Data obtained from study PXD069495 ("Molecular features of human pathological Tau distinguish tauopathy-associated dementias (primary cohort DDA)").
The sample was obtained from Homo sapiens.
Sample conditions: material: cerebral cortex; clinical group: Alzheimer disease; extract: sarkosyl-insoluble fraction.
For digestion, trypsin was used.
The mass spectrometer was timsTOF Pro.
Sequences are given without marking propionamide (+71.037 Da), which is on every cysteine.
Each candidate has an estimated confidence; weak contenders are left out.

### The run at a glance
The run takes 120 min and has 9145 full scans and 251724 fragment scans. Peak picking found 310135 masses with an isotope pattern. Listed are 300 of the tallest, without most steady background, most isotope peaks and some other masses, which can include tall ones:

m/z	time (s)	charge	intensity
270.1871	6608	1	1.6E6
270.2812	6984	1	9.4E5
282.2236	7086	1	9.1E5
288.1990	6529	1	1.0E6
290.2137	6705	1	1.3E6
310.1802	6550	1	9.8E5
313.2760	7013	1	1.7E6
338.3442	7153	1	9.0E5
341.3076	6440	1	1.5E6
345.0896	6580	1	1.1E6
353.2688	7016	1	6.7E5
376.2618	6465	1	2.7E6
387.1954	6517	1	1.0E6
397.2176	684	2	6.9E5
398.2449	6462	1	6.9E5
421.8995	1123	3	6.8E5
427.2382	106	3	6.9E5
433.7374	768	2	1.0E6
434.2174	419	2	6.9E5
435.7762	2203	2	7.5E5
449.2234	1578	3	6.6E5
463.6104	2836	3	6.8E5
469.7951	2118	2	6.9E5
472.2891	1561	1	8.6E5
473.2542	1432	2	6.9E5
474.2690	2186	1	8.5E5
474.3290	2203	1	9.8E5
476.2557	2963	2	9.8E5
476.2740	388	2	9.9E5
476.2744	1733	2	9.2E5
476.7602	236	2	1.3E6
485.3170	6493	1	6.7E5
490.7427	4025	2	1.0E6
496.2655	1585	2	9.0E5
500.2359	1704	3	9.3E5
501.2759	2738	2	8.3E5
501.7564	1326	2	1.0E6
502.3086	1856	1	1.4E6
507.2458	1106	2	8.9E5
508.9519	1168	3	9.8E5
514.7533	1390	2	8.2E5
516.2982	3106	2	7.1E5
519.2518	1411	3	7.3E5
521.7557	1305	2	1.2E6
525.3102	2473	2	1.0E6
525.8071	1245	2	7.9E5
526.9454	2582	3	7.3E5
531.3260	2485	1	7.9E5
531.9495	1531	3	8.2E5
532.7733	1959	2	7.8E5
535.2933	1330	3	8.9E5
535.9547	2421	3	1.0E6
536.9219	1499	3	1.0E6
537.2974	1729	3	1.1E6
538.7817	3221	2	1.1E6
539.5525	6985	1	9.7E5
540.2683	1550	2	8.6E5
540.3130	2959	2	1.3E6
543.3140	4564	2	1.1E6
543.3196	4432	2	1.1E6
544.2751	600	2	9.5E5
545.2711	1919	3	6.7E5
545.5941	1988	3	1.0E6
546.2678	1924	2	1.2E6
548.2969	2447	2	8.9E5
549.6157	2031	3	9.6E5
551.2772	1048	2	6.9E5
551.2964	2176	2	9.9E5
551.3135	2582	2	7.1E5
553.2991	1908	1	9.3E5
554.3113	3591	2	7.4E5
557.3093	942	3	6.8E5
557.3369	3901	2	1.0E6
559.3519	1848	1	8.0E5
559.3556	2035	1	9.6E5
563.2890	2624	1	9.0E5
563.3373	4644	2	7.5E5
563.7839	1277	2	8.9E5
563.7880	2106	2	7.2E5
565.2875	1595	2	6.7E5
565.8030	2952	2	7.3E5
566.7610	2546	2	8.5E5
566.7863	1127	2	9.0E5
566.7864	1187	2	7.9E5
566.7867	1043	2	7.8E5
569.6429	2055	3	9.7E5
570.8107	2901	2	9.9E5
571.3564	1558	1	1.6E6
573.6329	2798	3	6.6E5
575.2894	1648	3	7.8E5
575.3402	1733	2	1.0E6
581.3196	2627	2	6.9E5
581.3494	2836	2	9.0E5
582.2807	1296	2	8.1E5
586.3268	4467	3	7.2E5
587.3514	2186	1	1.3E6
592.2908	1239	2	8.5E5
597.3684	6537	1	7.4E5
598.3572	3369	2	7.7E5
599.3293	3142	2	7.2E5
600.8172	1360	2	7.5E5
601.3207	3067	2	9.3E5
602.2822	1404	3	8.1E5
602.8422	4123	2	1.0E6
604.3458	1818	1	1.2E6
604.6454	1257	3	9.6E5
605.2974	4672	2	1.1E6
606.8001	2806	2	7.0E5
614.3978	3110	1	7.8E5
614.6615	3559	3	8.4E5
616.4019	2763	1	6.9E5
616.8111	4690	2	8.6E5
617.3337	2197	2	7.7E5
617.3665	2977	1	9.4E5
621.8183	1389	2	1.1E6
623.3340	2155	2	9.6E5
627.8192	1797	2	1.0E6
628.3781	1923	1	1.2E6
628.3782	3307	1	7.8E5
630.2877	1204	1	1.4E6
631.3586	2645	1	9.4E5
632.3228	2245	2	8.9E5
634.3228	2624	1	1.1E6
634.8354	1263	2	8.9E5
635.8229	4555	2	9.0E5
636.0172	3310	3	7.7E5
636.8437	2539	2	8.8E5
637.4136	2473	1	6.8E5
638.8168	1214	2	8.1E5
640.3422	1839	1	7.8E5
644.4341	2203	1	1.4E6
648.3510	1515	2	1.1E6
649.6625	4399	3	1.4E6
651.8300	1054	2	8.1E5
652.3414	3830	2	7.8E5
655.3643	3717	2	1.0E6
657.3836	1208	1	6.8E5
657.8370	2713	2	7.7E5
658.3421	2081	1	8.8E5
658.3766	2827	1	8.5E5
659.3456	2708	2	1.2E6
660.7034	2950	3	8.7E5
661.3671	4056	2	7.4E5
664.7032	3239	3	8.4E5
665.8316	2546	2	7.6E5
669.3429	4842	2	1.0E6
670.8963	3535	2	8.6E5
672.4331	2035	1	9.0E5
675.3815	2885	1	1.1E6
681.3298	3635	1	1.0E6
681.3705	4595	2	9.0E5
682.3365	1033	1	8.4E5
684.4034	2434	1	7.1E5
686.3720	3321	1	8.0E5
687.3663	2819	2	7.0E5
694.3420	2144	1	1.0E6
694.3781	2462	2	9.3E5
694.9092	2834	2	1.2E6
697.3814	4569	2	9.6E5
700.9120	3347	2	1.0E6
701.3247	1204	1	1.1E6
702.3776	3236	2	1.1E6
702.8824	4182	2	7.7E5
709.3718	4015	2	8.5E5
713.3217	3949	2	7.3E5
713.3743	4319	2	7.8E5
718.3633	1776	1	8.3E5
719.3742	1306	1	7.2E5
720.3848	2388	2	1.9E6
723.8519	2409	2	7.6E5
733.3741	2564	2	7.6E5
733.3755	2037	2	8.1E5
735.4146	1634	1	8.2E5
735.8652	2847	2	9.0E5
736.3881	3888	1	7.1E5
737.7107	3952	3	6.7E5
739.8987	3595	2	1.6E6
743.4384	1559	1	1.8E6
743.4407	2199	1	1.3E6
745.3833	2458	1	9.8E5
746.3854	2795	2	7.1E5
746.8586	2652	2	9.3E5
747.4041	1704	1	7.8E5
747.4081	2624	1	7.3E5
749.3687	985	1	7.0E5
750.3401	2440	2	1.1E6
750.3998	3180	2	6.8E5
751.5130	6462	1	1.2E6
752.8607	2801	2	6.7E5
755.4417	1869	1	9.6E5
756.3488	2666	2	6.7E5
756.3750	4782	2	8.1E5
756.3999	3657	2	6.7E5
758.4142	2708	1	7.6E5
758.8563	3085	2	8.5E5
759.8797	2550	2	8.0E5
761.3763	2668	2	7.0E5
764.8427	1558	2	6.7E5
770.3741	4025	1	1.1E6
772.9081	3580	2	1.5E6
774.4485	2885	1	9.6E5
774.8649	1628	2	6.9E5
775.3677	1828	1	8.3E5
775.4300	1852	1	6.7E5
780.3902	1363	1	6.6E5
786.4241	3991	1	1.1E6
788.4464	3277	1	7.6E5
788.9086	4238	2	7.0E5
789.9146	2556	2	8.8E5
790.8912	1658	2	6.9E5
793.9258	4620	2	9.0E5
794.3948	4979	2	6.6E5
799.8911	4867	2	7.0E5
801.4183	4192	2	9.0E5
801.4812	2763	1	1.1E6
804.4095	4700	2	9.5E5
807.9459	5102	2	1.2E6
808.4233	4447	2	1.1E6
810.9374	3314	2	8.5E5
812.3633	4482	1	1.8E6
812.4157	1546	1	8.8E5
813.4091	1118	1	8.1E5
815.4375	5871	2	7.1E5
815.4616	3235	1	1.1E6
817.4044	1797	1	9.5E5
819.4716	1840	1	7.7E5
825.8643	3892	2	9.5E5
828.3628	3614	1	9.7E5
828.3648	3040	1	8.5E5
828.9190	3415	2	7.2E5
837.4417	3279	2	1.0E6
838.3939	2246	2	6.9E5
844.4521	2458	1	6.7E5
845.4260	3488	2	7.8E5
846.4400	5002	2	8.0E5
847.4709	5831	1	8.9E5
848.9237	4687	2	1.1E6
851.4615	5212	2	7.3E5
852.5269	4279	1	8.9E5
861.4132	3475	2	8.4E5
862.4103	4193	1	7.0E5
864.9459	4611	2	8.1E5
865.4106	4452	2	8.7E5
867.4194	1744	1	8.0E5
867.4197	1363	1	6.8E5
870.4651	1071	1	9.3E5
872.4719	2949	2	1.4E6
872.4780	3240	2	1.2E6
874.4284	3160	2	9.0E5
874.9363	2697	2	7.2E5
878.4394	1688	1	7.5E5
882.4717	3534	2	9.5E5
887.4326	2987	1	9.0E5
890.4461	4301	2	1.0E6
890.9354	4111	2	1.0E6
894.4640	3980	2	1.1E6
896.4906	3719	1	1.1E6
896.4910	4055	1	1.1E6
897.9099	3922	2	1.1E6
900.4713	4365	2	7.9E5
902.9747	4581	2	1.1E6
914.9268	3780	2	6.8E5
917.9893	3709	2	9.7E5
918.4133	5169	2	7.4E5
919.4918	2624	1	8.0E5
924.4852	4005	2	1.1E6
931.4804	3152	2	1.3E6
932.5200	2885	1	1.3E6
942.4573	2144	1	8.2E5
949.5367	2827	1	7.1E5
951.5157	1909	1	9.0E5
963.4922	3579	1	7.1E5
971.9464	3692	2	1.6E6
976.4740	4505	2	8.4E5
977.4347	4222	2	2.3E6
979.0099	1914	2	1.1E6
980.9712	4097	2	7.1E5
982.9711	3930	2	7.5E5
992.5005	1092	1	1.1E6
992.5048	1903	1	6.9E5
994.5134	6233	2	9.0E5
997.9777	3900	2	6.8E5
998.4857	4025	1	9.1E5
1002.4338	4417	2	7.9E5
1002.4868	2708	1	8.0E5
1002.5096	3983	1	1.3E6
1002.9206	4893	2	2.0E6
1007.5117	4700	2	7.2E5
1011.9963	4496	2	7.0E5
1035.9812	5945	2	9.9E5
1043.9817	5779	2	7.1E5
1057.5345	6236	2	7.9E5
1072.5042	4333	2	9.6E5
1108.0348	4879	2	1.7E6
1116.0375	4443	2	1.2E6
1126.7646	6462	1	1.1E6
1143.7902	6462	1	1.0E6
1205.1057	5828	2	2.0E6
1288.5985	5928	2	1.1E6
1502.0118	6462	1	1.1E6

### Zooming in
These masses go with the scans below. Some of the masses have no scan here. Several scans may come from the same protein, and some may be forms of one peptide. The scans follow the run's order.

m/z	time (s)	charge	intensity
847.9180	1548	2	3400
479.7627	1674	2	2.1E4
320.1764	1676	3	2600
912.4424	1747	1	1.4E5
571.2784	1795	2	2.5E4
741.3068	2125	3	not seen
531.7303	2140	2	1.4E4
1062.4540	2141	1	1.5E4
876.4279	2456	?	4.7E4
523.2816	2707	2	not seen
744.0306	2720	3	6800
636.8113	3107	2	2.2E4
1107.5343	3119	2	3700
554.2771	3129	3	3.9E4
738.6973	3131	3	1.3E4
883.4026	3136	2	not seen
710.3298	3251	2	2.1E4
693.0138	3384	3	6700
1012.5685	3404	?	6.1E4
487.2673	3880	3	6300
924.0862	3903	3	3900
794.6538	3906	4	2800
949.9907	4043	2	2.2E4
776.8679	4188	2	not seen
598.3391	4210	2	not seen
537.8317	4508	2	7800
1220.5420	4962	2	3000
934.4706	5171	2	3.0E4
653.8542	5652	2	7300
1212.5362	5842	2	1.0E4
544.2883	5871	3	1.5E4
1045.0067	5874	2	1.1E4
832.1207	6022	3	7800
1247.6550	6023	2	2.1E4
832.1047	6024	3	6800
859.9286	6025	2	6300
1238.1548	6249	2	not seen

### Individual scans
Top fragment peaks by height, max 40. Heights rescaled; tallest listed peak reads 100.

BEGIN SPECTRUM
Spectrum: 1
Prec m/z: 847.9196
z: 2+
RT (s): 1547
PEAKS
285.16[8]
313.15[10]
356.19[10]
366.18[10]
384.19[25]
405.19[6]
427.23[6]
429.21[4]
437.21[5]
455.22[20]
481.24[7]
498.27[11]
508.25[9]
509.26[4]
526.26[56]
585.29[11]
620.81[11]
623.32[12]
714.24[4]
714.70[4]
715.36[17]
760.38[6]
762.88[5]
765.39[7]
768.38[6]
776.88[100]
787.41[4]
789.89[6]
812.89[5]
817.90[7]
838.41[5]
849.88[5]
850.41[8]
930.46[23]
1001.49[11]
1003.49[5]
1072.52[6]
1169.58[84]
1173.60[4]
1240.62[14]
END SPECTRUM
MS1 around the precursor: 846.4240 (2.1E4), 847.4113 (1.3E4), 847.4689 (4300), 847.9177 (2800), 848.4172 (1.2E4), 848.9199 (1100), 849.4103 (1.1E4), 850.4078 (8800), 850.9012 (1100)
What each peak is: y3 (405.19); y7 (715.36); y10 (930.46); y11 (1001.49); y12 (1072.52); y13 (1169.58); y13 2+ (585.29); y14 (1240.62); y14 2+ (620.81); y18 2+ (776.88); b5 (384.19); b6 (455.22); b7 (526.26); b8 (623.32); b10 (765.39); y8-H2O (768.38); b5-H2O (366.18); b6-H2O (437.21); b7-H2O (508.25); a5 (356.19); a6 (427.23); a7 (498.27); int. APGS (313.15); int. PGSAAP (481.24)
Rank 1: AAPGSAAPAAGSAPAAAEEK
Certainty: strong

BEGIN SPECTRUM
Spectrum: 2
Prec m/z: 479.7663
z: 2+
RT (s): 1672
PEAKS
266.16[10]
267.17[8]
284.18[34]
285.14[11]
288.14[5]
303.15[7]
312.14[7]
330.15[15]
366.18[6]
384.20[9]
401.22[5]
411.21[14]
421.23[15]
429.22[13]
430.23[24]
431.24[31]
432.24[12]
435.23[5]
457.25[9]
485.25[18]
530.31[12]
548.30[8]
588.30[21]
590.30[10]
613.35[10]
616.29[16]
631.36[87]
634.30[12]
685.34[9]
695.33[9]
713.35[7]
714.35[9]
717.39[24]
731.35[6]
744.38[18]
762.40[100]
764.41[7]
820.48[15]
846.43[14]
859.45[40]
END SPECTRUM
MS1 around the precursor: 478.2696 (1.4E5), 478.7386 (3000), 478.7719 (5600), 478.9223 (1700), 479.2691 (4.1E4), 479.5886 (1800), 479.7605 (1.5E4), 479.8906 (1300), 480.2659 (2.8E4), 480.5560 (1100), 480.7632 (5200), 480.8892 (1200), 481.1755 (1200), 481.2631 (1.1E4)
What each peak is: y2 (284.18); y3 (431.24); y4 (530.31); y5 (631.36); y6 (762.40); y7 (859.45); y7 2+ (430.23); b4 (429.22); y2-H2O (266.16); y5-H2O (613.35); y6-H2O (744.38); y7-H2O 2+ (421.23); b4-H2O (411.21); int. FH (285.14); int. PMT (330.15); int. VFH (384.20); int. TVFH (485.25); int. PMTVFH (713.35)
Rank 1: VPMTVFHK
Certainty: very strong

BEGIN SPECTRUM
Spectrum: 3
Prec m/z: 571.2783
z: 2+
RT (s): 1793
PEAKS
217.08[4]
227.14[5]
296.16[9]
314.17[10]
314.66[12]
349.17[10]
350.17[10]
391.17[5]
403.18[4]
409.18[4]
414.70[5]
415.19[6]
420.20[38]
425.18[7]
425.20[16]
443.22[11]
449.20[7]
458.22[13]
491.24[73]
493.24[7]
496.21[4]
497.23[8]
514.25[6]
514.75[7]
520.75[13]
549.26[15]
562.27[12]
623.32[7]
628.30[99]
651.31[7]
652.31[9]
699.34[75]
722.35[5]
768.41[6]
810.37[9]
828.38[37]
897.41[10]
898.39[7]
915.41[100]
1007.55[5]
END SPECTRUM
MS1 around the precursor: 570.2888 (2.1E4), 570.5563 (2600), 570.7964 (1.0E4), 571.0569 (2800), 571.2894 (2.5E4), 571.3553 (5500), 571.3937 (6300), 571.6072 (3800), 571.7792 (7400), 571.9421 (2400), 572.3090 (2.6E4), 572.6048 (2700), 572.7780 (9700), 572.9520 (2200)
What each peak is: y4 (420.20); y5 (491.24); y6 (628.30); y6 2+ (314.66); y7 (699.34); y7 2+ (350.17); y8 (828.38); y8 2+ (414.70); b3 (314.17); b4 (443.22); b5 (514.25); b6 (651.31); b7 (722.35); y4-NH3 (403.18); y8-H2O (810.37); b3-H2O (296.16); b4-H2O (425.20); p-H2O 2+ (562.27); int. DT (217.08); int. EAHA (409.18)
Rank 1: EAIEAHAKDTG
Certainty: weak

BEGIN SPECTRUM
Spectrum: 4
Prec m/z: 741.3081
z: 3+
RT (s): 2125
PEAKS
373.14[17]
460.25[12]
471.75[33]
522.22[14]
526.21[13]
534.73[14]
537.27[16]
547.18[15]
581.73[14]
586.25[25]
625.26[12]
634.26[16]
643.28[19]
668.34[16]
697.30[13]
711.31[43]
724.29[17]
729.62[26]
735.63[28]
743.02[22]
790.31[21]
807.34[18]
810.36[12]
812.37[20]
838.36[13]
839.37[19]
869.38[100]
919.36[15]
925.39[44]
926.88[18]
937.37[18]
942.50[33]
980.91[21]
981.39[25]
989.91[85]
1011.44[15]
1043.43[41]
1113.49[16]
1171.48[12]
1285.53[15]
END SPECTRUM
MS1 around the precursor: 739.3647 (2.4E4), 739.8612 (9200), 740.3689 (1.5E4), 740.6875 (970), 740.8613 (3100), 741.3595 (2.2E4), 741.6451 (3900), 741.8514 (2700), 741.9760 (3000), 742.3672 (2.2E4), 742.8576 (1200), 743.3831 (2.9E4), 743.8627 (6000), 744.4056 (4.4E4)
What each peak is: y4 (537.27); y5 (711.31); y6 (812.37); y7 (869.38); y8 (1043.43); y8 2+ (522.22); y9 (1171.48); y9 2+ (586.25); y10 (1285.53); y10 2+ (643.28); y13 2+ (838.36); y14 2+ (925.39); y15 2+ (989.91); b3 (373.14); b4 (547.18); b6 (790.31); b7 (937.37); b8 2+ (526.21); y10-H2O 2+ (634.26); y15-H2O 2+ (980.91); y15-NH3 2+ (981.39); b7-H2O (919.36); b9-NH3 2+ (581.73); p-NH3 3+ (735.63)
Rank 1: DQECDKFNQCGTCNEFK
Certainty: very strong

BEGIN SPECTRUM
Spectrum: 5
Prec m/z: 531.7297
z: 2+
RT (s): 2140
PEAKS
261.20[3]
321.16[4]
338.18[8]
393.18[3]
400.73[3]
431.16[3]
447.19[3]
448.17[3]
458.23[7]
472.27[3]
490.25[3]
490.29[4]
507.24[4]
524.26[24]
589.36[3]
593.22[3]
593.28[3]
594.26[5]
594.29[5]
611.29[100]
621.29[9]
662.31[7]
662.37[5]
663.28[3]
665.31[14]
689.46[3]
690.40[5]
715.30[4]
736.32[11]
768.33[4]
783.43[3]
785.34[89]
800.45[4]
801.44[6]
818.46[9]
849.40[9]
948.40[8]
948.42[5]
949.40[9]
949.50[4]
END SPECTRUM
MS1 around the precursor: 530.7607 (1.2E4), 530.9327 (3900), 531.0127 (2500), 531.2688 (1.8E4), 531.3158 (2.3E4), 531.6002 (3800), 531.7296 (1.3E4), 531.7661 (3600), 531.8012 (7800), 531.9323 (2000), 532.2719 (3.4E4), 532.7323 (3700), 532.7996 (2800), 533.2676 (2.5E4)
What each peak is: y2 (338.18); y3 (524.26); y4 (611.29); y5 (785.34); y5 2+ (393.18); y6 (948.40); y2-NH3 (321.16); y3-NH3 (507.24); y4-H2O (593.28); y4-NH3 (594.26); int. CSW (448.17); y6 13C (949.40)
Rank 1: GGYCSWYR
Certainty: very strong
Further peaks fit a co-eluting peptide: IMQTVEITK, 2+, precursor 531.80. Ions: y4 (490.29); y5 (589.36); y7 (818.46); y8 (949.50)

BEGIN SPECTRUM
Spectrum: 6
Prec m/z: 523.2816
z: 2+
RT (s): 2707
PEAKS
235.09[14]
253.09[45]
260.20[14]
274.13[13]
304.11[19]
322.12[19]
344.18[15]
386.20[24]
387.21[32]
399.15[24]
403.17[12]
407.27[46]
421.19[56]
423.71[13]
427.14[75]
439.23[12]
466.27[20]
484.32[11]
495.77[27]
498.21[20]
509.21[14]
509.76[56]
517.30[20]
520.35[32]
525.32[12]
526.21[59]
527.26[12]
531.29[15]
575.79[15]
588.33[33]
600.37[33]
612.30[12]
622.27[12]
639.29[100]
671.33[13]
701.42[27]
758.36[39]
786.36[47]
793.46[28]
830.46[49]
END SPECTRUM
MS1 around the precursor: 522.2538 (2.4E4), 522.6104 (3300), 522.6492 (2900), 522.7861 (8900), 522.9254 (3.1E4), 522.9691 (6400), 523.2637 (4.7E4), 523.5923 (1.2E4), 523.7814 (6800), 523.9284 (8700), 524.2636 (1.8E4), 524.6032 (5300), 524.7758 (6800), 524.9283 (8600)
What each peak is: y2 (260.20); y3 (407.27); y4 (520.35); y6 (793.46); b2 (253.09); b3 (427.14); b4 (526.21); b5 (639.29); b6 (786.36); b2-H2O (235.09); a3 (399.15); a4 (498.21); a6 (758.36); int. CVL (387.21)
Rank 1: DHCVLFLK
Certainty: very strong

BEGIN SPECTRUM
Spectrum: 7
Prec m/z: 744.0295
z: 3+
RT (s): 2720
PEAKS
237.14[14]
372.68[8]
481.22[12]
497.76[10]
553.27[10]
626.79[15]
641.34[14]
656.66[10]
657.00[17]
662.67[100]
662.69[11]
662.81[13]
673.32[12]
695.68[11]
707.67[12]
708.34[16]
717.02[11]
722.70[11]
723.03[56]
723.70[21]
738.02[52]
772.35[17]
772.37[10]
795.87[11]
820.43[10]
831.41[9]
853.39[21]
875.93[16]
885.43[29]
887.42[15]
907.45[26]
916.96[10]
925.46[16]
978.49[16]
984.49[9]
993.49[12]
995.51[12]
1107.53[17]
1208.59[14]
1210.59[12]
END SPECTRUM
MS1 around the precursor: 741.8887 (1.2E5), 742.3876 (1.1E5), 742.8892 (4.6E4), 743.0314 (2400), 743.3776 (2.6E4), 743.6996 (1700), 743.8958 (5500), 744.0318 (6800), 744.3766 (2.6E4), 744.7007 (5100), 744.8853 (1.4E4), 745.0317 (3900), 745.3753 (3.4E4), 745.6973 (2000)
What each peak is: y7 (820.43); y8 (907.45); y9 (978.49); y10 (1107.53); y11 (1208.59); y12 2+ (673.32); y17 2+ (993.49); y17 3+ (662.67); b4 (481.22); b6 (772.35); b7 (885.43); b10 2+ (626.79); y17-H2O 2+ (984.49); b6-CH4SO (708.34); b9-H2O 2+ (553.27); p-H2O 3+ (738.02)
Rank 1: M(+15.99)PHVQYIHTEASESLCGLK
Certainty: very strong

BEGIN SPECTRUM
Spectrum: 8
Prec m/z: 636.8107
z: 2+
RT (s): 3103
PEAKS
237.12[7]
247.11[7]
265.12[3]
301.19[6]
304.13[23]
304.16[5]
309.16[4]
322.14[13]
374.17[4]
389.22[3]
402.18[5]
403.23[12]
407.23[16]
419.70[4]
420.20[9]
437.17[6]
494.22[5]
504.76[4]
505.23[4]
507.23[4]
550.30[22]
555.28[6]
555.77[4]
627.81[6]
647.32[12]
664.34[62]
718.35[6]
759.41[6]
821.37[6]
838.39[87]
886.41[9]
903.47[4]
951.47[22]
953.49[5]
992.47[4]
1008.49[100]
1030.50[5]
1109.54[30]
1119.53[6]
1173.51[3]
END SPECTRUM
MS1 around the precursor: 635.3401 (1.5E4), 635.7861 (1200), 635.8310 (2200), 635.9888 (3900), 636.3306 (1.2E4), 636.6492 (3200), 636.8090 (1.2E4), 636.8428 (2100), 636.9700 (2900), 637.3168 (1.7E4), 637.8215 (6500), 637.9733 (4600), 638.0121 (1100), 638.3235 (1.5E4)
What each peak is: y2 (304.16); y3 (403.23); y4 (550.30); y5 (664.34); y6 (838.39); y6 2+ (419.70); y7 (951.47); y8 (1008.49); y8 2+ (504.76); y9 (1109.54); y9 2+ (555.28); b2 (265.12); b3 (322.14); y5-NH3 (647.32); y6-NH3 (821.37); b2-H2O (247.11); b3-H2O (304.13); a2 (237.12); p-H2O 2+ (627.81)
Rank 1: YTGLCNFVER
Certainty: very strong

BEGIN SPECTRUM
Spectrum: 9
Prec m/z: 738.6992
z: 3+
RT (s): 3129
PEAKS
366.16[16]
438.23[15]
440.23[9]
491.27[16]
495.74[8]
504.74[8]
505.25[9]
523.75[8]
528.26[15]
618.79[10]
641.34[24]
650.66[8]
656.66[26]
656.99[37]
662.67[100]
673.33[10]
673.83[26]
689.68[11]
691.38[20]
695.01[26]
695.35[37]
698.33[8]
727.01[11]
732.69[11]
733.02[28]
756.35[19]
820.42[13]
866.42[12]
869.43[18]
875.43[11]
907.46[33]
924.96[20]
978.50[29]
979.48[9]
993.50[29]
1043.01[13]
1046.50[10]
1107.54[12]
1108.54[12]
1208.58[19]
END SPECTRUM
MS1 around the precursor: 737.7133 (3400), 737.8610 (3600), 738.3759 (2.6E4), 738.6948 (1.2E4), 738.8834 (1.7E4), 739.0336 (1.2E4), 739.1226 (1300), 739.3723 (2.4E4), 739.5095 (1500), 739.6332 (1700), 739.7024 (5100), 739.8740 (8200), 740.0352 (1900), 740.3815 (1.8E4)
Against scan 7, this peptide measures about 15.99 Da lighter. Recurring here: scan 7's y7, y8, y9, y11, y12 2+, y17 2+ and y17 3+. Shifted by that mass, divided by the ion's charge: scan 7's b6 to 756.35, b7 to 869.43, b10 2+ to 618.79.
What each peak is: y4 (491.27); y6 (691.38); y7 (820.42); y8 (907.46); y9 (978.50); y11 (1208.58); y12 2+ (673.33); y15 2+ (875.43); y16 2+ (924.96); y17 2+ (993.50); y17 3+ (662.67); y18 3+ (695.01); b3 (366.16); b6 (756.35); b7 (869.43); b9 (1107.54); b10 2+ (618.79); y15-H2O 2+ (866.42); p-H2O 3+ (732.69); p-NH3 3+ (733.02); int. HVQY (528.26); y18 3+ 13C (695.35); b9 13C (1108.54)
Rank 1: MPHVQYIHTEASESLCGLK
Certainty: very strong

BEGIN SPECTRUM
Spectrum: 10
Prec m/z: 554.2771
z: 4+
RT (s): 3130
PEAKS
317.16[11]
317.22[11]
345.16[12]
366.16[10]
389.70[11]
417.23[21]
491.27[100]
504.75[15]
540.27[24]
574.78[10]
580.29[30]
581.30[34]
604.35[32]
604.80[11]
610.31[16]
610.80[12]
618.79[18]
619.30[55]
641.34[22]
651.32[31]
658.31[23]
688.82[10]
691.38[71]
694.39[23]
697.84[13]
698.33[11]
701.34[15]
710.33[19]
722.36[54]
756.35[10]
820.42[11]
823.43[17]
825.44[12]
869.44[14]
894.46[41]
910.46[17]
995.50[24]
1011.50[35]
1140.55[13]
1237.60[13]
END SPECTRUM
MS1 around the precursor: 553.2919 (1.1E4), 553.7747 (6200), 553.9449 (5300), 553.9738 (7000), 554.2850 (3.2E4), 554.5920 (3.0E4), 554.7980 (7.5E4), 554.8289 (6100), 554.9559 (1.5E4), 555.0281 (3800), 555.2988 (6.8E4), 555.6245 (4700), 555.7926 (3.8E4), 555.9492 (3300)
The same neutral mass as scan 9, at another charge and at about the same time. The peaks in common include scan 9's b3, b6, b7, b10 2+, y4, y6 and y7.
What each peak is: y3 (317.22); y4 (491.27); y5 (604.35); y6 (691.38); y7 (820.42); y11 2+ (604.80); b3 (366.16); b6 (756.35); b7 (869.44); b10 2+ (618.79); b12 2+ (697.84); b12-H2O 2+ (688.82); int. LCG (345.16)
Rank 1: MPHVQYIHTEASESLCGLK
Certainty: very strong
Further peaks fit a co-eluting peptide: IFYPETTDIYDRK, 3+, precursor 554.28. Ions: y5 (694.39); y7 (910.46); y9 (1140.55); y10 (1237.60)

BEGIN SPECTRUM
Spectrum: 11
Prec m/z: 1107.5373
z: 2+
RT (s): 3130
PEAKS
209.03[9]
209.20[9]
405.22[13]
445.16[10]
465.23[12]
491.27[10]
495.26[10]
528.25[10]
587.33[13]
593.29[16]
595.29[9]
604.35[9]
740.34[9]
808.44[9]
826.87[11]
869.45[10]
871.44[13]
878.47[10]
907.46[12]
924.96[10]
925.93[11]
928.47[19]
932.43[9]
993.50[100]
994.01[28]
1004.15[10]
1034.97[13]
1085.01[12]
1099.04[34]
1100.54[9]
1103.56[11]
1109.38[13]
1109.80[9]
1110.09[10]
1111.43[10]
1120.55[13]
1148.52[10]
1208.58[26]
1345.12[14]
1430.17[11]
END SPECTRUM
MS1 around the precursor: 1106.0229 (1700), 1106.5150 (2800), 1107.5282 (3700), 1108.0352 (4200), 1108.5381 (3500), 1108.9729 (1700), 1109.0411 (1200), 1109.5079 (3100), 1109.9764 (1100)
Same neutral mass as scan 9, at another charge and at about the same time. Recurring here: that scan's b7, y4, y8, y11, y16 2+ and y17 2+.
What each peak is: y4 (491.27); y5 (604.35); y8 (907.46); y11 (1208.58); y16 2+ (924.96); y17 2+ (993.50); b4 (465.23); b5 (593.29); b7 (869.45); y5-NH3 (587.33); p-NH3 2+ (1099.04); int. QYI (405.22); int. HVQY (528.25)
Rank 1: MPHVQYIHTEASESLCGLK
Certainty: very strong

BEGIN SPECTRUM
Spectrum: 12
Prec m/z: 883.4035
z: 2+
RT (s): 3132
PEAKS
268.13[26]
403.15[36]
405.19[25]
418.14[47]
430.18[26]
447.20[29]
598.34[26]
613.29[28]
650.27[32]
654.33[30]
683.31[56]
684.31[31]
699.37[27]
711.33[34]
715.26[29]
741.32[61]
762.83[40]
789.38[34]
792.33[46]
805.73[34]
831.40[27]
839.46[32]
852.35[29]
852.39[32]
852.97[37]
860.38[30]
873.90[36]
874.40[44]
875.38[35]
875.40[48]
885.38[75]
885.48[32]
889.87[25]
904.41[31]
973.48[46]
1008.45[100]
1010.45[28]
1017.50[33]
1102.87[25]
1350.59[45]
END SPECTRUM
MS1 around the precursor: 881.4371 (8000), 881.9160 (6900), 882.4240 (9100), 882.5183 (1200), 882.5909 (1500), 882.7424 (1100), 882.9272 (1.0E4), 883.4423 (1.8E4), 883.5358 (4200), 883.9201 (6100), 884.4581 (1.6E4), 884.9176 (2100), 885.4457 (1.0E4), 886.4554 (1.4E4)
What each peak is: y3 (405.19); y8 (1008.45); y11 (1350.59); y12 2+ (762.83); y7-H2O 2+ (447.20); b6-NH3 (741.32); p-H2O 2+ (874.40)
Rank 1: QLCVNEPFEETEEK
Certainty: strong

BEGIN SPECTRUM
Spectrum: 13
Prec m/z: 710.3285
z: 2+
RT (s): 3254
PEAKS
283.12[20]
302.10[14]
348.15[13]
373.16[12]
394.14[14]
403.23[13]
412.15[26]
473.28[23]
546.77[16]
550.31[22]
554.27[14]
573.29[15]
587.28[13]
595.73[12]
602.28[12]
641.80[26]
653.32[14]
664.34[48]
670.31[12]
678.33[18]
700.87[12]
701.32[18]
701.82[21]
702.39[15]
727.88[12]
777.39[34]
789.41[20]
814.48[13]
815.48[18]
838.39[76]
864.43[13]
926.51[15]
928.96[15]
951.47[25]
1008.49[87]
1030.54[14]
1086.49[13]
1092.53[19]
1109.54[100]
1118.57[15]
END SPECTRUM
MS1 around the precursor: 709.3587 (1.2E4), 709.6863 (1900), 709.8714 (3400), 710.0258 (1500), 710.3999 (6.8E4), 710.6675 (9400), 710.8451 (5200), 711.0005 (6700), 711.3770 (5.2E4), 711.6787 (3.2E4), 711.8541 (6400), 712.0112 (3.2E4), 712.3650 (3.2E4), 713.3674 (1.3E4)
Compared with scan 8, the neutral mass is about 147.04 Da heavier. Recurring here: that scan's y3, y5, y6, y7, y8 and y9. Shifted by that mass: that scan's b2 to 412.15 (b3 here).
What each peak is: y3 (403.23); y5 (664.34); y6 (838.39); y7 (951.47); y8 (1008.49); y9 (1109.54); b3 (412.15); b3-CH4SO (348.15); b3-H2O (394.14); p-CH4SO 2+ (678.33); p-H2O 2+ (701.32); p-NH3 2+ (701.82)
Rank 1: M(+15.99)YTGLCNFVER
Certainty: very strong

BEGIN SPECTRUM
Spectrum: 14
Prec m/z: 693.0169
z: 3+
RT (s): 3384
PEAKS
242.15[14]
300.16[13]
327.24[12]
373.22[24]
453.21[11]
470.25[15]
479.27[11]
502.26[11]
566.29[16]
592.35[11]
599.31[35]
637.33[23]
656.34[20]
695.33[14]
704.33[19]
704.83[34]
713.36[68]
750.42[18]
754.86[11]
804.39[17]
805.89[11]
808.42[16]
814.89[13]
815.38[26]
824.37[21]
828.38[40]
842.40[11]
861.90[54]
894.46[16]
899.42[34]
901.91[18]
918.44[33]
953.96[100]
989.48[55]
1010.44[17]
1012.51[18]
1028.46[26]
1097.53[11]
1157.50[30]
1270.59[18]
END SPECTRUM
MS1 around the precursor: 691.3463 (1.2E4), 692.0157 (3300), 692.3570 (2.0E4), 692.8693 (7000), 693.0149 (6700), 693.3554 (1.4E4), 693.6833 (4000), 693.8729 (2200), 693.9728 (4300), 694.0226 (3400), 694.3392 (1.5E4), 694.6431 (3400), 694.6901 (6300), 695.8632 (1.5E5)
What each peak is: y3 (373.22); y4 (502.26); y5 (599.31); y5 2+ (300.16); y6 (656.34); y7 (713.36); y8 (828.38); y9 (899.42); y10 (1028.46); y11 (1157.50); y12 (1270.59); y13 2+ (704.33); y14 2+ (754.86); y15 2+ (804.39); y16 2+ (861.90); y17 2+ (918.44); y18 2+ (953.96); y19 2+ (989.48); b3 (242.15); y10-H2O (1010.44); y13-H2O 2+ (695.33); int. DVTH (453.21)
Rank 1: VAAIDVTHLEEADGGPEPTR
Certainty: very strong

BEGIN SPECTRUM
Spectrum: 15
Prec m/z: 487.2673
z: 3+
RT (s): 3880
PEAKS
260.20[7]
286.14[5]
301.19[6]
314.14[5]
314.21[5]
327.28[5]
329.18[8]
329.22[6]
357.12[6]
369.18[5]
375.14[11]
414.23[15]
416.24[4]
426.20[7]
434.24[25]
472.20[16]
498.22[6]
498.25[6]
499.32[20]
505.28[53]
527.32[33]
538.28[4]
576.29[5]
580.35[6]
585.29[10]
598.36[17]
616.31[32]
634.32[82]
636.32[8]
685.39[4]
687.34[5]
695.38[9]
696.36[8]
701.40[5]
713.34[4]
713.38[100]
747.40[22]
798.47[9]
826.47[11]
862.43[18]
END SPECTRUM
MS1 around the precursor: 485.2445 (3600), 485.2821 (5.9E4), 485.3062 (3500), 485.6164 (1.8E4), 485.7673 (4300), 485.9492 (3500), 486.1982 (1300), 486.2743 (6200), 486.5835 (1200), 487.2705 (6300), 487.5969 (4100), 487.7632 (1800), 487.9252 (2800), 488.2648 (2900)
What each peak is: y2 (260.20); y3 (434.24); y4 (505.28); y5 (634.32); y6 (747.40); y7 (862.43); b4 (414.23); b5 (527.32); b6 (598.36); b7 (713.38); b8 (826.47); y5-H2O (616.31); b6-H2O (580.35); b7-H2O (695.38); b7-NH3 (696.36); a3 (329.22); a5 (499.32); a7 (685.39); a8 (798.47); int. LN(+0.98)G (286.14); int. EAC-H2O (357.12); int. EAC (375.14)
Rank 1: KLN(+0.98)GLADLEACIK
Certainty: strong

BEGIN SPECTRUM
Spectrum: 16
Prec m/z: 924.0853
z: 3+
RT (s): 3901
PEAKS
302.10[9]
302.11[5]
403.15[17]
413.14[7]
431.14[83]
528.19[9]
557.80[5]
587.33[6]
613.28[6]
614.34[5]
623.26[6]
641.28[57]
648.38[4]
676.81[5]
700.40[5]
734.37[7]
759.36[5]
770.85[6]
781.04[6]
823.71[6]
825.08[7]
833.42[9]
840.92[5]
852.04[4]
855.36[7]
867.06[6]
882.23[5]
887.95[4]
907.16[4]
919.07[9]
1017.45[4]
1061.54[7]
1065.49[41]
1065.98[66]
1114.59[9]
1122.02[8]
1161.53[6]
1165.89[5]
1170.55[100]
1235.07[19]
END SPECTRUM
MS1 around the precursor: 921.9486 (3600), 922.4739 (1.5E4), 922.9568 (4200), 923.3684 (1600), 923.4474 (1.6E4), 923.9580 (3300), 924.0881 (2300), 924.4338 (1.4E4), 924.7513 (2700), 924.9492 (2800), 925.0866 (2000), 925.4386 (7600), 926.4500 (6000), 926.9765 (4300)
What each peak is: y6 (734.37); y7 (833.42); y9 (1061.54); y18 2+ (1065.49); y19 2+ (1122.02); y20 2+ (1170.55); y21 2+ (1235.07); y21 3+ (823.71); b3 (302.10); b4 (431.14); b5 (528.19); b6 (641.28); b15 2+ (855.36); y20-H2O 2+ (1161.53); b4-H2O (413.14); b6-H2O (623.26); a4 (403.15); y18 2+ 13C (1065.98)
Rank 1: N(+0.98)GEEPLPSEEEHCSVVEVTEEEVK
Certainty: strong

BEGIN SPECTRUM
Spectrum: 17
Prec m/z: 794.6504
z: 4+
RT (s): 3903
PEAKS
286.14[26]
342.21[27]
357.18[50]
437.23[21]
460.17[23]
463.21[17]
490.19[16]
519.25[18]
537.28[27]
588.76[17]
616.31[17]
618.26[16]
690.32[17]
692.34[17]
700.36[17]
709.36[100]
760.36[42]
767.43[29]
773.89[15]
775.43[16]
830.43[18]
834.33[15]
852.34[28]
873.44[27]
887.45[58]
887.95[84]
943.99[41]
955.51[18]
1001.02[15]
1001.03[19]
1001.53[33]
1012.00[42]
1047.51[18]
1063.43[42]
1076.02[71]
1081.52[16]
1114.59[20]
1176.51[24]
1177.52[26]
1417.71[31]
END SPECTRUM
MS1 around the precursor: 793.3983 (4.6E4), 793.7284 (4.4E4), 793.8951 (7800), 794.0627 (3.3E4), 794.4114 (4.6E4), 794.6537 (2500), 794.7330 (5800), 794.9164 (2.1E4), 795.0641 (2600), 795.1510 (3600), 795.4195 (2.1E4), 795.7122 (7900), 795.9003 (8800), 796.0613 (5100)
What each peak is: y8 (955.51); y13 (1417.71); y13 2+ (709.36); y16 2+ (887.45); y17 2+ (943.99); y21 3+ (775.43); b5 (460.17); b8 (852.34); b10 (1063.43); b11 (1176.51); y13-H2O 2+ (700.36); b8-H2O (834.33); int. DIQ (357.18); int. PGGNH (463.21); y16 2+ 13C (887.95); b11 13C (1177.52)
Rank 1: DTGEGYQTPNIILDIQPGGNHVIEDSHKK
Certainty: strong

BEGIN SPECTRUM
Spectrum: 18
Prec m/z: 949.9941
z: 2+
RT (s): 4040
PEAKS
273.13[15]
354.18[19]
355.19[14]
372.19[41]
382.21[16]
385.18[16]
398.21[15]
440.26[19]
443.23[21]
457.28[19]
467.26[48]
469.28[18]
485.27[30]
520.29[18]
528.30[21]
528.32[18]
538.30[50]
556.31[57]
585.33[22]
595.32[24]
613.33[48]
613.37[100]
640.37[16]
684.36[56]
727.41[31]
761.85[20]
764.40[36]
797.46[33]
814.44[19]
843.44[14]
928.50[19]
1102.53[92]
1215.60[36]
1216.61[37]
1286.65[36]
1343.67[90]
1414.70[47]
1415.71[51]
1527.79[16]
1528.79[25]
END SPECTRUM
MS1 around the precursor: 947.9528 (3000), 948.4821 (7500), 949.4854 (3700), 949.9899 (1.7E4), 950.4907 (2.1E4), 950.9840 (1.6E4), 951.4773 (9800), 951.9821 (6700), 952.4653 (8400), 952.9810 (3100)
What each peak is: y5 (613.37); y6 (727.41); y7 (814.44); y9 (1102.53); y10 (1215.60); y11 (1286.65); y12 (1343.67); y13 (1414.70); y14 (1527.79); y14 2+ (764.40); b5 (372.19); b6 (485.27); b7 (556.31); b8 (613.33); b9 (684.36); b10 (797.46); b5-H2O (354.18); b6-H2O (467.26); b7-H2O (538.30); b8-H2O (595.32); a6 (457.28); a8 (585.33); y10 13C (1216.61); y13 13C (1415.71); y14 13C (1528.79)
Rank 1: SAGGVLAGALCNSNPELVR
Certainty: very strong

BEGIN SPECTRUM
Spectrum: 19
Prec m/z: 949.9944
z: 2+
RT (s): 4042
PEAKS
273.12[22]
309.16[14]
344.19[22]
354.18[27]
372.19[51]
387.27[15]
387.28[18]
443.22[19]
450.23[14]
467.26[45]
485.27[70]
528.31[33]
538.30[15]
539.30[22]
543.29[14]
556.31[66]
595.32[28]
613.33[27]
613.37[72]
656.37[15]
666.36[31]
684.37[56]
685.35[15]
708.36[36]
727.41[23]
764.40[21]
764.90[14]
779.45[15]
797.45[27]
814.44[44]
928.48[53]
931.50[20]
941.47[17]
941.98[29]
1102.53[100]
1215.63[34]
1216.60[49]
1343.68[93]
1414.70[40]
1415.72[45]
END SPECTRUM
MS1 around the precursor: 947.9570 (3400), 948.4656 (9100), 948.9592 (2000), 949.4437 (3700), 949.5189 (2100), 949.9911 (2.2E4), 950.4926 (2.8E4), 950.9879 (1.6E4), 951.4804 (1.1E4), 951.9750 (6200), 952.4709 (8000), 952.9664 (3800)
Same precursor as scan 18 and at about the same time. Recurring here: that scan's y5, y6, y7, y9, y10, y12, y13 and y14 2+.
What each peak is: y3 (387.27); y5 (613.37); y6 (727.41); y7 (814.44); y8 (928.48); y9 (1102.53); y10 (1215.63); y12 (1343.68); y13 (1414.70); y14 2+ (764.40); b4 (273.12); b5 (372.19); b6 (485.27); b7 (556.31); b8 (613.33); b9 (684.37); b10 (797.45); b5-H2O (354.18); b6-H2O (467.26); b7-H2O (538.30); b8-H2O (595.32); b9-H2O (666.36); b10-H2O (779.45); a5 (344.19); a7 (528.31); p-NH3 2+ (941.47)
Rank 1: SAGGVLAGALCNSNPELVR
Certainty: very strong

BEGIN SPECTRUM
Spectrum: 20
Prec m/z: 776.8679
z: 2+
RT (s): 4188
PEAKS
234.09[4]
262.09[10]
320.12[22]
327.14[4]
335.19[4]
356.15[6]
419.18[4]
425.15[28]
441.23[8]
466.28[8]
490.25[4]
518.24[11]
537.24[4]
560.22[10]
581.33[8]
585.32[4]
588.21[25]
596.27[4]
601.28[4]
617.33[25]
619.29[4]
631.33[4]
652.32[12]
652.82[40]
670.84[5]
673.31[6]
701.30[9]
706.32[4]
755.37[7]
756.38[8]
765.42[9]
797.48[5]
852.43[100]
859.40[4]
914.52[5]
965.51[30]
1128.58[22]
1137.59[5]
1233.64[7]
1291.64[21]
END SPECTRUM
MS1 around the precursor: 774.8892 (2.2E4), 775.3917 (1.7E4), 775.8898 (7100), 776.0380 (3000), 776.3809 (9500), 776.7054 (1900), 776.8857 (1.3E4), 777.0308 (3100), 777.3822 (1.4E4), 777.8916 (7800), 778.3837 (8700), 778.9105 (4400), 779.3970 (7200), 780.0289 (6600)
What each peak is: y3 (335.19); y5 (581.33); y6 (755.37); y7 (852.43); y8 (965.51); y9 (1128.58); y10 (1291.64); b2 (262.09); b3 (425.15); b4 (588.21); b5 (701.30); a2 (234.09); a4 (560.22); a5 (673.31); int. PCFV (518.24); int. PCFVT (619.29)
Rank 1: SCYYLPCFVTSK
Certainty: very strong

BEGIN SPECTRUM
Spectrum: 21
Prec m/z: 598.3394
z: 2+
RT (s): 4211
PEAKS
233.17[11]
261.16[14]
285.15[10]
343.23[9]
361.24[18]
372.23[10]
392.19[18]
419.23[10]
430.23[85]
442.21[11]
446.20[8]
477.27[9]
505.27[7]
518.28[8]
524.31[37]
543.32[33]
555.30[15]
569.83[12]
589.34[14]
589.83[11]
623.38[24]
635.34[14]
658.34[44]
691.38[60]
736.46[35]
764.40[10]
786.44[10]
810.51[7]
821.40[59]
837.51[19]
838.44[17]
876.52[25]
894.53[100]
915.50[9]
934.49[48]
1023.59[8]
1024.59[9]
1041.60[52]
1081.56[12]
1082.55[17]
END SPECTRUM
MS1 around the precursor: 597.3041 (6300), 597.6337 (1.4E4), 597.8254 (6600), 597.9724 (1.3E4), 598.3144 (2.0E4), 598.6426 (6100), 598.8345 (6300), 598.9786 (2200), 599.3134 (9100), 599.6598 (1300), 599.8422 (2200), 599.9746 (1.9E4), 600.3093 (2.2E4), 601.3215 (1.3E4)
What each peak is: y3 (361.24); y4 (524.31); y5 (623.38); y6 (736.46); y7 (837.51); y8 (894.53); y9 (1041.60); y10 2+ (569.83); y3-H2O (343.23); y8-H2O (876.52); y9-H2O (1023.59); b5-H2O (442.21); b6-H2O (555.30); p-H2O 2+ (589.34); p-NH3 2+ (589.83); int. TLVY (477.27); y9-H2O 13C (1024.59)
Rank 1: GPFGTLVYTIK
Certainty: very strong

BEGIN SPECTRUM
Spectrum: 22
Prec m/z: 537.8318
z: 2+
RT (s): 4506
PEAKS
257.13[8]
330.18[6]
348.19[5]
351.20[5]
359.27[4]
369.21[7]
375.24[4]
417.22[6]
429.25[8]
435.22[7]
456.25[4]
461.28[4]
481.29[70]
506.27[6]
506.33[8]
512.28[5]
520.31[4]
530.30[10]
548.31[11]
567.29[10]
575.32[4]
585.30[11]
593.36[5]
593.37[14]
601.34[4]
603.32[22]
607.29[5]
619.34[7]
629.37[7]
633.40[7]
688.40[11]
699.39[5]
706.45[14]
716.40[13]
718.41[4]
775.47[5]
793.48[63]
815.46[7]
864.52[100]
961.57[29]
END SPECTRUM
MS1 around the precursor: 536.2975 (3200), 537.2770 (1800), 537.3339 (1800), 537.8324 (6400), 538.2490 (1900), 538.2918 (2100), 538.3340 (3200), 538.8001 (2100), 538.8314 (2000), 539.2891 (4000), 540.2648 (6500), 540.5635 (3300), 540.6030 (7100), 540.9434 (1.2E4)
What each peak is: y3 (359.27); y4 (506.33); y5 (593.37); y6 (706.45); y7 (793.48); y8 (864.52); y9 (961.57); y9 2+ (481.29); b4 (369.21); b7 (716.40); y7-H2O (775.47); b4-H2O (351.20); a7 (688.40); int. LSF-H2O (330.18); int. LSF (348.19); int. PASLS (456.25); int. LSFL (461.28); int. PASLSF (603.32)
Rank 1: LPASLSFLVK
Certainty: very strong

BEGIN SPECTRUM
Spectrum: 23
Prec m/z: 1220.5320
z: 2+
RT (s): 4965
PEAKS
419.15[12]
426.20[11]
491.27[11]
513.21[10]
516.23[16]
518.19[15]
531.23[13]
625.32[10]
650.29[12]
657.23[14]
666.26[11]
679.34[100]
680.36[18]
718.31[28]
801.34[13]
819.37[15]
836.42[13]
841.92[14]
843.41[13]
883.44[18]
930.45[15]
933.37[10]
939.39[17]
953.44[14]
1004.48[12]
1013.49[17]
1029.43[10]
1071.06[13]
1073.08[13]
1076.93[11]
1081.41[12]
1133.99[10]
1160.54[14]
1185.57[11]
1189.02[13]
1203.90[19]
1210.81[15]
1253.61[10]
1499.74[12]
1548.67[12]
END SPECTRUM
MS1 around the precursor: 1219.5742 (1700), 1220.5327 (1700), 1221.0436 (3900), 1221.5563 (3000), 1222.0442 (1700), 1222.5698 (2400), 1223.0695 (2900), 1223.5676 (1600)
What each peak is: y6 (679.34); y10 (1160.54); b4 (531.23); b7 (933.37); b4-H2O (513.21); b6-NH3 (801.34)
Rank 1: NECLWTDM(+15.99)LSNFGYPGYQSK
Certainty: weak

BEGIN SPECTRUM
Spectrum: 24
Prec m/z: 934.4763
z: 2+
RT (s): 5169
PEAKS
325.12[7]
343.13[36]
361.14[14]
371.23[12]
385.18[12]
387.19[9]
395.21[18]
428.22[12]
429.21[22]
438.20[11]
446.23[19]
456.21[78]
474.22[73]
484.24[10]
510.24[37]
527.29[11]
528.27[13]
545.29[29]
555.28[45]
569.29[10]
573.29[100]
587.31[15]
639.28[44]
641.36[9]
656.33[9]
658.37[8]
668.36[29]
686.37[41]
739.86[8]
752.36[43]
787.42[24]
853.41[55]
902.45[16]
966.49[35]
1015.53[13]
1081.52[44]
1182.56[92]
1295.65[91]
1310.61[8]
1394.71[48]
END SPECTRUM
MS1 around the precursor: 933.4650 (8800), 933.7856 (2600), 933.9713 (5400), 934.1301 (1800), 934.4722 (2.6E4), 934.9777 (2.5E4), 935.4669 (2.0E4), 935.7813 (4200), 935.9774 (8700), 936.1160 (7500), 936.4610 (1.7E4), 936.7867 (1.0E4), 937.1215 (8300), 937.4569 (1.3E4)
What each peak is: -
Rank 1: none found

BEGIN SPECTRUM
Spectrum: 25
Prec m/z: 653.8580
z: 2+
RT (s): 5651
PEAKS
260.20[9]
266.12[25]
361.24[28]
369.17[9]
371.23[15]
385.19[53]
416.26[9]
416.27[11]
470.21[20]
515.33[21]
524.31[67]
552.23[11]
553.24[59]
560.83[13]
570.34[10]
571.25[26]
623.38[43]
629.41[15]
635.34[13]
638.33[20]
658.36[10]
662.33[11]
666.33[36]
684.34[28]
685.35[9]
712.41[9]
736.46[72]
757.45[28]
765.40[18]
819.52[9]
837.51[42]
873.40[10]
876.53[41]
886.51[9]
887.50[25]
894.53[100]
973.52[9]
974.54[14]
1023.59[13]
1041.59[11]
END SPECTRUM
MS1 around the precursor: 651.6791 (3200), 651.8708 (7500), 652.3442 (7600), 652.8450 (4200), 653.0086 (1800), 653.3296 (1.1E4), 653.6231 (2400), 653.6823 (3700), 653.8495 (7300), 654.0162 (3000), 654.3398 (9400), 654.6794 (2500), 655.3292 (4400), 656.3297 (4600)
Compared with scan 21, the neutral mass is about 111.04 Da heavier. Shared peaks include that scan's y3, y4, y5, y6, y7, y8 and y9.
What each peak is: y2 (260.20); y3 (361.24); y4 (524.31); y5 (623.38); y6 (736.46); y7 (837.51); y8 (894.53); y9 (1041.59); b3 (266.12); b5 (470.21); b6 (571.25); b7 (684.34); y8-H2O (876.53); y9-H2O (1023.59); y10-H2O 2+ (560.83); b6-H2O (553.24); b7-H2O (666.33); b8-H2O (765.40); int. GTLV (371.23)
Rank 1: (-18.01)-EGPFGTLVYTIK
Certainty: moderate

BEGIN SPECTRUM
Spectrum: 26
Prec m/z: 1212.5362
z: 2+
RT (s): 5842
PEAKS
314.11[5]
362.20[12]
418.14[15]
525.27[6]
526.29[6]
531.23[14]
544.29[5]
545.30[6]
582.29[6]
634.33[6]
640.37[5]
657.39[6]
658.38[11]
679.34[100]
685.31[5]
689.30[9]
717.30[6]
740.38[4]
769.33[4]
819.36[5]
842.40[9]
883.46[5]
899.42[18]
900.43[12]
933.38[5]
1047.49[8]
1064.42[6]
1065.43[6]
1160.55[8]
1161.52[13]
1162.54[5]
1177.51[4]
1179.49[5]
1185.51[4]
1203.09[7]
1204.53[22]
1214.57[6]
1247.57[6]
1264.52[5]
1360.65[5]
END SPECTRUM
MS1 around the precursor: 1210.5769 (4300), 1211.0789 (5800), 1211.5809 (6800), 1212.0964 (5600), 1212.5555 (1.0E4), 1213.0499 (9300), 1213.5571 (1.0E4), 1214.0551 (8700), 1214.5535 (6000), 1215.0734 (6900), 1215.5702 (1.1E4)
What each peak is: y3 (362.20); y4 (525.27); y5 (582.29); y6 (679.34); y7 (842.40); y8 (899.42); y10 (1160.55); y11 (1247.57); y12 (1360.65); b3 (418.14); b4 (531.23); b5 (717.30); b7 (933.38); b8 (1064.42); b9 (1177.51); b10 (1264.52); b8 13C (1065.43)
Rank 1: NECLWTDMLSNFGYPGYQSK
Certainty: very strong

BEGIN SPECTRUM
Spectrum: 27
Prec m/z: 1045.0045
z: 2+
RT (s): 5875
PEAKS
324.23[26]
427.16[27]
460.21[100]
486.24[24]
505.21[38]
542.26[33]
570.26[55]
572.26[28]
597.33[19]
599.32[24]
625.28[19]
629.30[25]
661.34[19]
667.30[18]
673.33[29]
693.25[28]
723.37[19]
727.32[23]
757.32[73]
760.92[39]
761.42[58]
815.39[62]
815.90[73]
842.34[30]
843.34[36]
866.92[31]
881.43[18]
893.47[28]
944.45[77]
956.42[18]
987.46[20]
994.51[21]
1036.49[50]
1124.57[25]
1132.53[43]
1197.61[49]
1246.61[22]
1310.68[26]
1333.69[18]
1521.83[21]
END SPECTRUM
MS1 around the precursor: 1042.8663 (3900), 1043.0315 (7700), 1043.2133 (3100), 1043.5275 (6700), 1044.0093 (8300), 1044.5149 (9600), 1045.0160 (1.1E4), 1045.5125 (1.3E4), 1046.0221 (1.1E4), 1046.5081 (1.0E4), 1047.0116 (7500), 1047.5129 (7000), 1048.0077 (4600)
What each peak is: y5 (673.33); y13 2+ (815.39); b5 (460.21); b8-H2O (723.37); p-NH3 2+ (1036.49); y13 2+ 13C (815.90)
Rank 1: TAADTPAIM(+15.99)NWDLFFTMK
Certainty: weak

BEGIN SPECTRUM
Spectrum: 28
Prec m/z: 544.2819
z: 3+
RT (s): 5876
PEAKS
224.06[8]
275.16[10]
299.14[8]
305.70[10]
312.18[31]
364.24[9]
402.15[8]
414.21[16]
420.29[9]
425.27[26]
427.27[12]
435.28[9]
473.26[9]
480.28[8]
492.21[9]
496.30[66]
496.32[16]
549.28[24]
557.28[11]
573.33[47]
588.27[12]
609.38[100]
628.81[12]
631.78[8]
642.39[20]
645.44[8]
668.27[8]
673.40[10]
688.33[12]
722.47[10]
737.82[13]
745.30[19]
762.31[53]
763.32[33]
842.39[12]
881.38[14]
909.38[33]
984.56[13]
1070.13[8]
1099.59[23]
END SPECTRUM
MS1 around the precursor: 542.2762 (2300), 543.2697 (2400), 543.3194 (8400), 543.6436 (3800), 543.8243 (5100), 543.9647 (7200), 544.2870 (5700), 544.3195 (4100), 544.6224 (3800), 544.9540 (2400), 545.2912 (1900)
What each peak is: y2 (312.18); y3 (425.27); y4 (496.30); y5 (609.38); y6 (722.47); y7 2+ (435.28); y8 (984.56); y9 (1099.59); b6 (762.31); b7 (909.38); a7 (881.38); int. PFIDD (588.27)
Rank 1: CPFIDDFILALHR
Certainty: very strong

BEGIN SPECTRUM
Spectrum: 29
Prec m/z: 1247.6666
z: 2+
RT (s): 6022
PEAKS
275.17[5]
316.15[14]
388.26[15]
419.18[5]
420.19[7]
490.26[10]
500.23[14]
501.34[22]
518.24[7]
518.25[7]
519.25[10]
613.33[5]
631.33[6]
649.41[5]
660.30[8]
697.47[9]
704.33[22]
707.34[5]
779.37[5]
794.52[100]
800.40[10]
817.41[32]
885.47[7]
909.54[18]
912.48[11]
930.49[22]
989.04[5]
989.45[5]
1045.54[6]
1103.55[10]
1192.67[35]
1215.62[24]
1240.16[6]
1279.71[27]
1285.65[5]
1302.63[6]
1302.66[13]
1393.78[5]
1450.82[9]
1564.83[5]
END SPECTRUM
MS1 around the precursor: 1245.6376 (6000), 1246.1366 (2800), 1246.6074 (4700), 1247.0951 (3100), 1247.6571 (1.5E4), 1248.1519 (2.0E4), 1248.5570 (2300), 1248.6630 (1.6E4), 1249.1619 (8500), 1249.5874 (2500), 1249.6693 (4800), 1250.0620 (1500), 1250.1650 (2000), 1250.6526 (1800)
What each peak is: y2 (275.17); y3 (388.26); y4 (501.34); y6 (697.47); y7 (794.52); y8 (909.54); y10 (1192.67); y11 (1279.71); y14 (1564.83); y17 2+ (989.04); b4 (419.18); b5 (518.24); b6 (704.33); b7 (817.41); b8 (930.49); b9 (1045.54); b11 (1215.62); b12 (1302.66); b5-H2O (500.23); b8-H2O (912.48); int. SEV (316.15)
Rank 1: TTSEVWLIDGLSPWDPPVLIQK
Certainty: very strong

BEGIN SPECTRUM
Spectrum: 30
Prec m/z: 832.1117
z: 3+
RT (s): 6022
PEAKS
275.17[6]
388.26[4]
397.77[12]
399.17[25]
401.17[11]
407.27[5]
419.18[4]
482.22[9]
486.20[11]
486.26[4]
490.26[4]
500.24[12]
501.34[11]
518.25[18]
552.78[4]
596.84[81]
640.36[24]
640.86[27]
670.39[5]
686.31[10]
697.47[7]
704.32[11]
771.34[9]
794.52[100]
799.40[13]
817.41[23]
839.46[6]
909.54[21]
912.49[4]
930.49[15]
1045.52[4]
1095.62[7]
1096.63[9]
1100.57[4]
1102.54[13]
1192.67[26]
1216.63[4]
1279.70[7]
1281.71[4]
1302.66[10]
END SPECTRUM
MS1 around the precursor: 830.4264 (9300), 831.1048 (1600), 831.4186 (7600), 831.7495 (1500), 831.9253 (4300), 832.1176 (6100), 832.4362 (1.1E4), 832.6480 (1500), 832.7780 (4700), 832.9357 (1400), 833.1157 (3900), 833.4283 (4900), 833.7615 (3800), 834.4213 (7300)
The same neutral mass as scan 29, at another charge and at about the same time. Recurring here: scan 29's y2, y3, y4, y6, y7, y8, y10 and y11.
What each peak is: y2 (275.17); y3 (388.26); y4 (501.34); y6 (697.47); y7 (794.52); y7 2+ (397.77); y8 (909.54); y9 (1095.62); y10 (1192.67); y10 2+ (596.84); y11 (1279.70); y11 2+ (640.36); y15 2+ (839.46); b4 (419.18); b5 (518.25); b6 (704.32); b7 (817.41); b8 (930.49); b9 (1045.52); b10 (1102.54); b12 (1302.66); b4-H2O (401.17); b5-H2O (500.24); b6-H2O (686.31); b7-H2O (799.40); b8-H2O (912.49); a5 (490.26); int. PWD (399.17); int. SPWD (486.20); y11 2+ 13C (640.86); y9 13C (1096.63)
Rank 1: TTSEVWLIDGLSPWDPPVLIQK
Certainty: very strong

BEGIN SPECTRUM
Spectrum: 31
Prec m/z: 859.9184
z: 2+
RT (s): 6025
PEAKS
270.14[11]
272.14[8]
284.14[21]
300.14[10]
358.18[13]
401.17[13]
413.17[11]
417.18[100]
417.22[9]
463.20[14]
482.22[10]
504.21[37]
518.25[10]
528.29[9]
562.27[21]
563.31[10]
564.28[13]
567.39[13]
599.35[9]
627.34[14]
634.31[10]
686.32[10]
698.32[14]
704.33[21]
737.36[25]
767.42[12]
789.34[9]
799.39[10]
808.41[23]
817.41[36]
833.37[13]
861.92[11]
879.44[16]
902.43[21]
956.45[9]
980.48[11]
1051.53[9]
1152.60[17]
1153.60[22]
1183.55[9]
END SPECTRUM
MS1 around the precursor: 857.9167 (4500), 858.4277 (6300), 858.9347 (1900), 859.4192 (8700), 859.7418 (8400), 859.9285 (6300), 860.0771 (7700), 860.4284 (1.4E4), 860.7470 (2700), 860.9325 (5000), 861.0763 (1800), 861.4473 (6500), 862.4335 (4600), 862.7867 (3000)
Relative to scan 30, this peptide measures about 775.49 Da lighter. The peaks in common include scan 30's b5, b6 and b7. Moved by the same mass: that scan's y10 to 417.18 (y3 here), y11 to 504.21 (y4 here).
What each peak is: y3 (417.18); y4 (504.21); y7 (789.34); y8 (902.43); b5 (518.25); b6 (704.33); b7 (817.41); b4-H2O (401.17); b6-H2O (686.32); b7-H2O (799.39); int. PW (284.14); int. EVWL (528.29)
Rank 1: TTSEVWLIDGLSPWD
Certainty: strong

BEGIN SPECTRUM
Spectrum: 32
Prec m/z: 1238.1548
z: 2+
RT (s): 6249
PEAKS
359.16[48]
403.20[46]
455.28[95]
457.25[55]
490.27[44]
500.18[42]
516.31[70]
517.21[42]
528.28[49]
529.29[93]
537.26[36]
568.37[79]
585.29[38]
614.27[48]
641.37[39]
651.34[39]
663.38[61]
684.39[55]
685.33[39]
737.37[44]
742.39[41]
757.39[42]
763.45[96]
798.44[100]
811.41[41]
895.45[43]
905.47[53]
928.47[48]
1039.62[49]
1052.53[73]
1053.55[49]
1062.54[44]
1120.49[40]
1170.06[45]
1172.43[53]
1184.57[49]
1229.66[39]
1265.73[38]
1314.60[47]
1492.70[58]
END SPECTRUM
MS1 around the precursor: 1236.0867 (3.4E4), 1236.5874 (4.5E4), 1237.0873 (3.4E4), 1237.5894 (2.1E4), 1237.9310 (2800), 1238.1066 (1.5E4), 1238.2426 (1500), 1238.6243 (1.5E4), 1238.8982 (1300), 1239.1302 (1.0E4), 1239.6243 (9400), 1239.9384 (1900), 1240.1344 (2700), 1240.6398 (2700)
What each peak is: y4 (516.31); y5 (663.38); y10 (1265.73); b4 (455.28); b5 (568.37); b7 (798.44); p-NH3 2+ (1229.66)
Rank 1: LIEVLDDPAEDNLYLVFDLLR
Certainty: strong

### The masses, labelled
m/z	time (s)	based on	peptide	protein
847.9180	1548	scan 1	AAPGSAAPAAGSAPAAAEEK	RPLP2
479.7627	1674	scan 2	VPMTVFHK	PREPL
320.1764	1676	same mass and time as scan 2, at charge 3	VPMTVFHK	PREPL
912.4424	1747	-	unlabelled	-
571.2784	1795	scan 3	EAIEAHAKDTG (uncertain)	-
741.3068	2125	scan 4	DQECDKFNQCGTCNEFK	CTSZ
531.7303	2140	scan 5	GGYCSWYR	TIMP3
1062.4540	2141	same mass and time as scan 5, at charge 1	GGYCSWYR	TIMP3
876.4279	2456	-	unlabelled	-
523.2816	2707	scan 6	DHCVLFLK	PREPL
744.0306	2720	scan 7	M(+15.99)PHVQYIHTEASESLCGLK	TIMP3
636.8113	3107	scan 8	YTGLCNFVER	TIMP3
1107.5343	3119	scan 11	MPHVQYIHTEASESLCGLK	TIMP3
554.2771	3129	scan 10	MPHVQYIHTEASESLCGLK	TIMP3
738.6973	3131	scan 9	MPHVQYIHTEASESLCGLK	TIMP3
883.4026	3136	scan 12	QLCVNEPFEETEEK	MTMR10
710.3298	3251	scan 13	M(+15.99)YTGLCNFVER	TIMP3
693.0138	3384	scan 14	VAAIDVTHLEEADGGPEPTR	CAMKK1
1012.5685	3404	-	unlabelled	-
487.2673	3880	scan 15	KLN(+0.98)GLADLEACIK	PREPL
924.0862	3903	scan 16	N(+0.98)GEEPLPSEEEHCSVVEVTEEEVK	CAMKK1
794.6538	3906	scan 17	DTGEGYQTPNIILDIQPGGNHVIEDSHKK	PREPL
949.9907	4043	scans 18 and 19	SAGGVLAGALCNSNPELVR	PREPL
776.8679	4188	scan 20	SCYYLPCFVTSK	TIMP3
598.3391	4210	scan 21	GPFGTLVYTIK	TIMP3
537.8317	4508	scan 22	LPASLSFLVK	SCRIB
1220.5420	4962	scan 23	NECLWTDM(+15.99)LSNFGYPGYQSK (uncertain)	TIMP3, if the peptide is right
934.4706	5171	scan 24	unlabelled	-
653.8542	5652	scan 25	(-18.01)-EGPFGTLVYTIK (uncertain)	TIMP3, if the peptide is right
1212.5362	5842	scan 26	NECLWTDMLSNFGYPGYQSK	TIMP3
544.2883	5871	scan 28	CPFIDDFILALHR	CAMKK1
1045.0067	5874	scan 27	TAADTPAIM(+15.99)NWDLFFTMK (uncertain)	PREPL, if the peptide is right
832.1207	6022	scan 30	TTSEVWLIDGLSPWDPPVLIQK	PREPL
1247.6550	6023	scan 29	TTSEVWLIDGLSPWDPPVLIQK	PREPL
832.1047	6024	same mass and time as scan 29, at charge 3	TTSEVWLIDGLSPWDPPVLIQK	PREPL
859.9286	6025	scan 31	TTSEVWLIDGLSPWD	PREPL
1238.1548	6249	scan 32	LIEVLDDPAEDNLYLVFDLLR	CAMKK1

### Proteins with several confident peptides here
- Scans 2, 6, 15, 17, 18, 19, 29, 30 and 31: 7 peptides of Prolyl endopeptidase-like (PREPL, Q4J6C6). These scans cover residues 273-294, 357-364, 456-463, 528-540, 559-577 and 670-698 of its 727 residues. Scan 27 may belong here too.
- Scans 5, 7, 8, 9, 10, 11, 13, 20, 21 and 26: 7 peptides of Metalloproteinase inhibitor 3 (TIMP3, P35625). These scans cover residues 55-65, 76-94, 113-123, 149-180 and 189-196 of its 211 residues. Scans 23 and 25 may belong here too.
- Scans 14, 16, 28 and 32: 4 peptides of Calcium/calmodulin-dependent protein kinase kinase 1 (CAMKK1, Q8N5S9). These scans cover residues 20-39, 214-234, 351-363 and 412-435 of its 505 residues.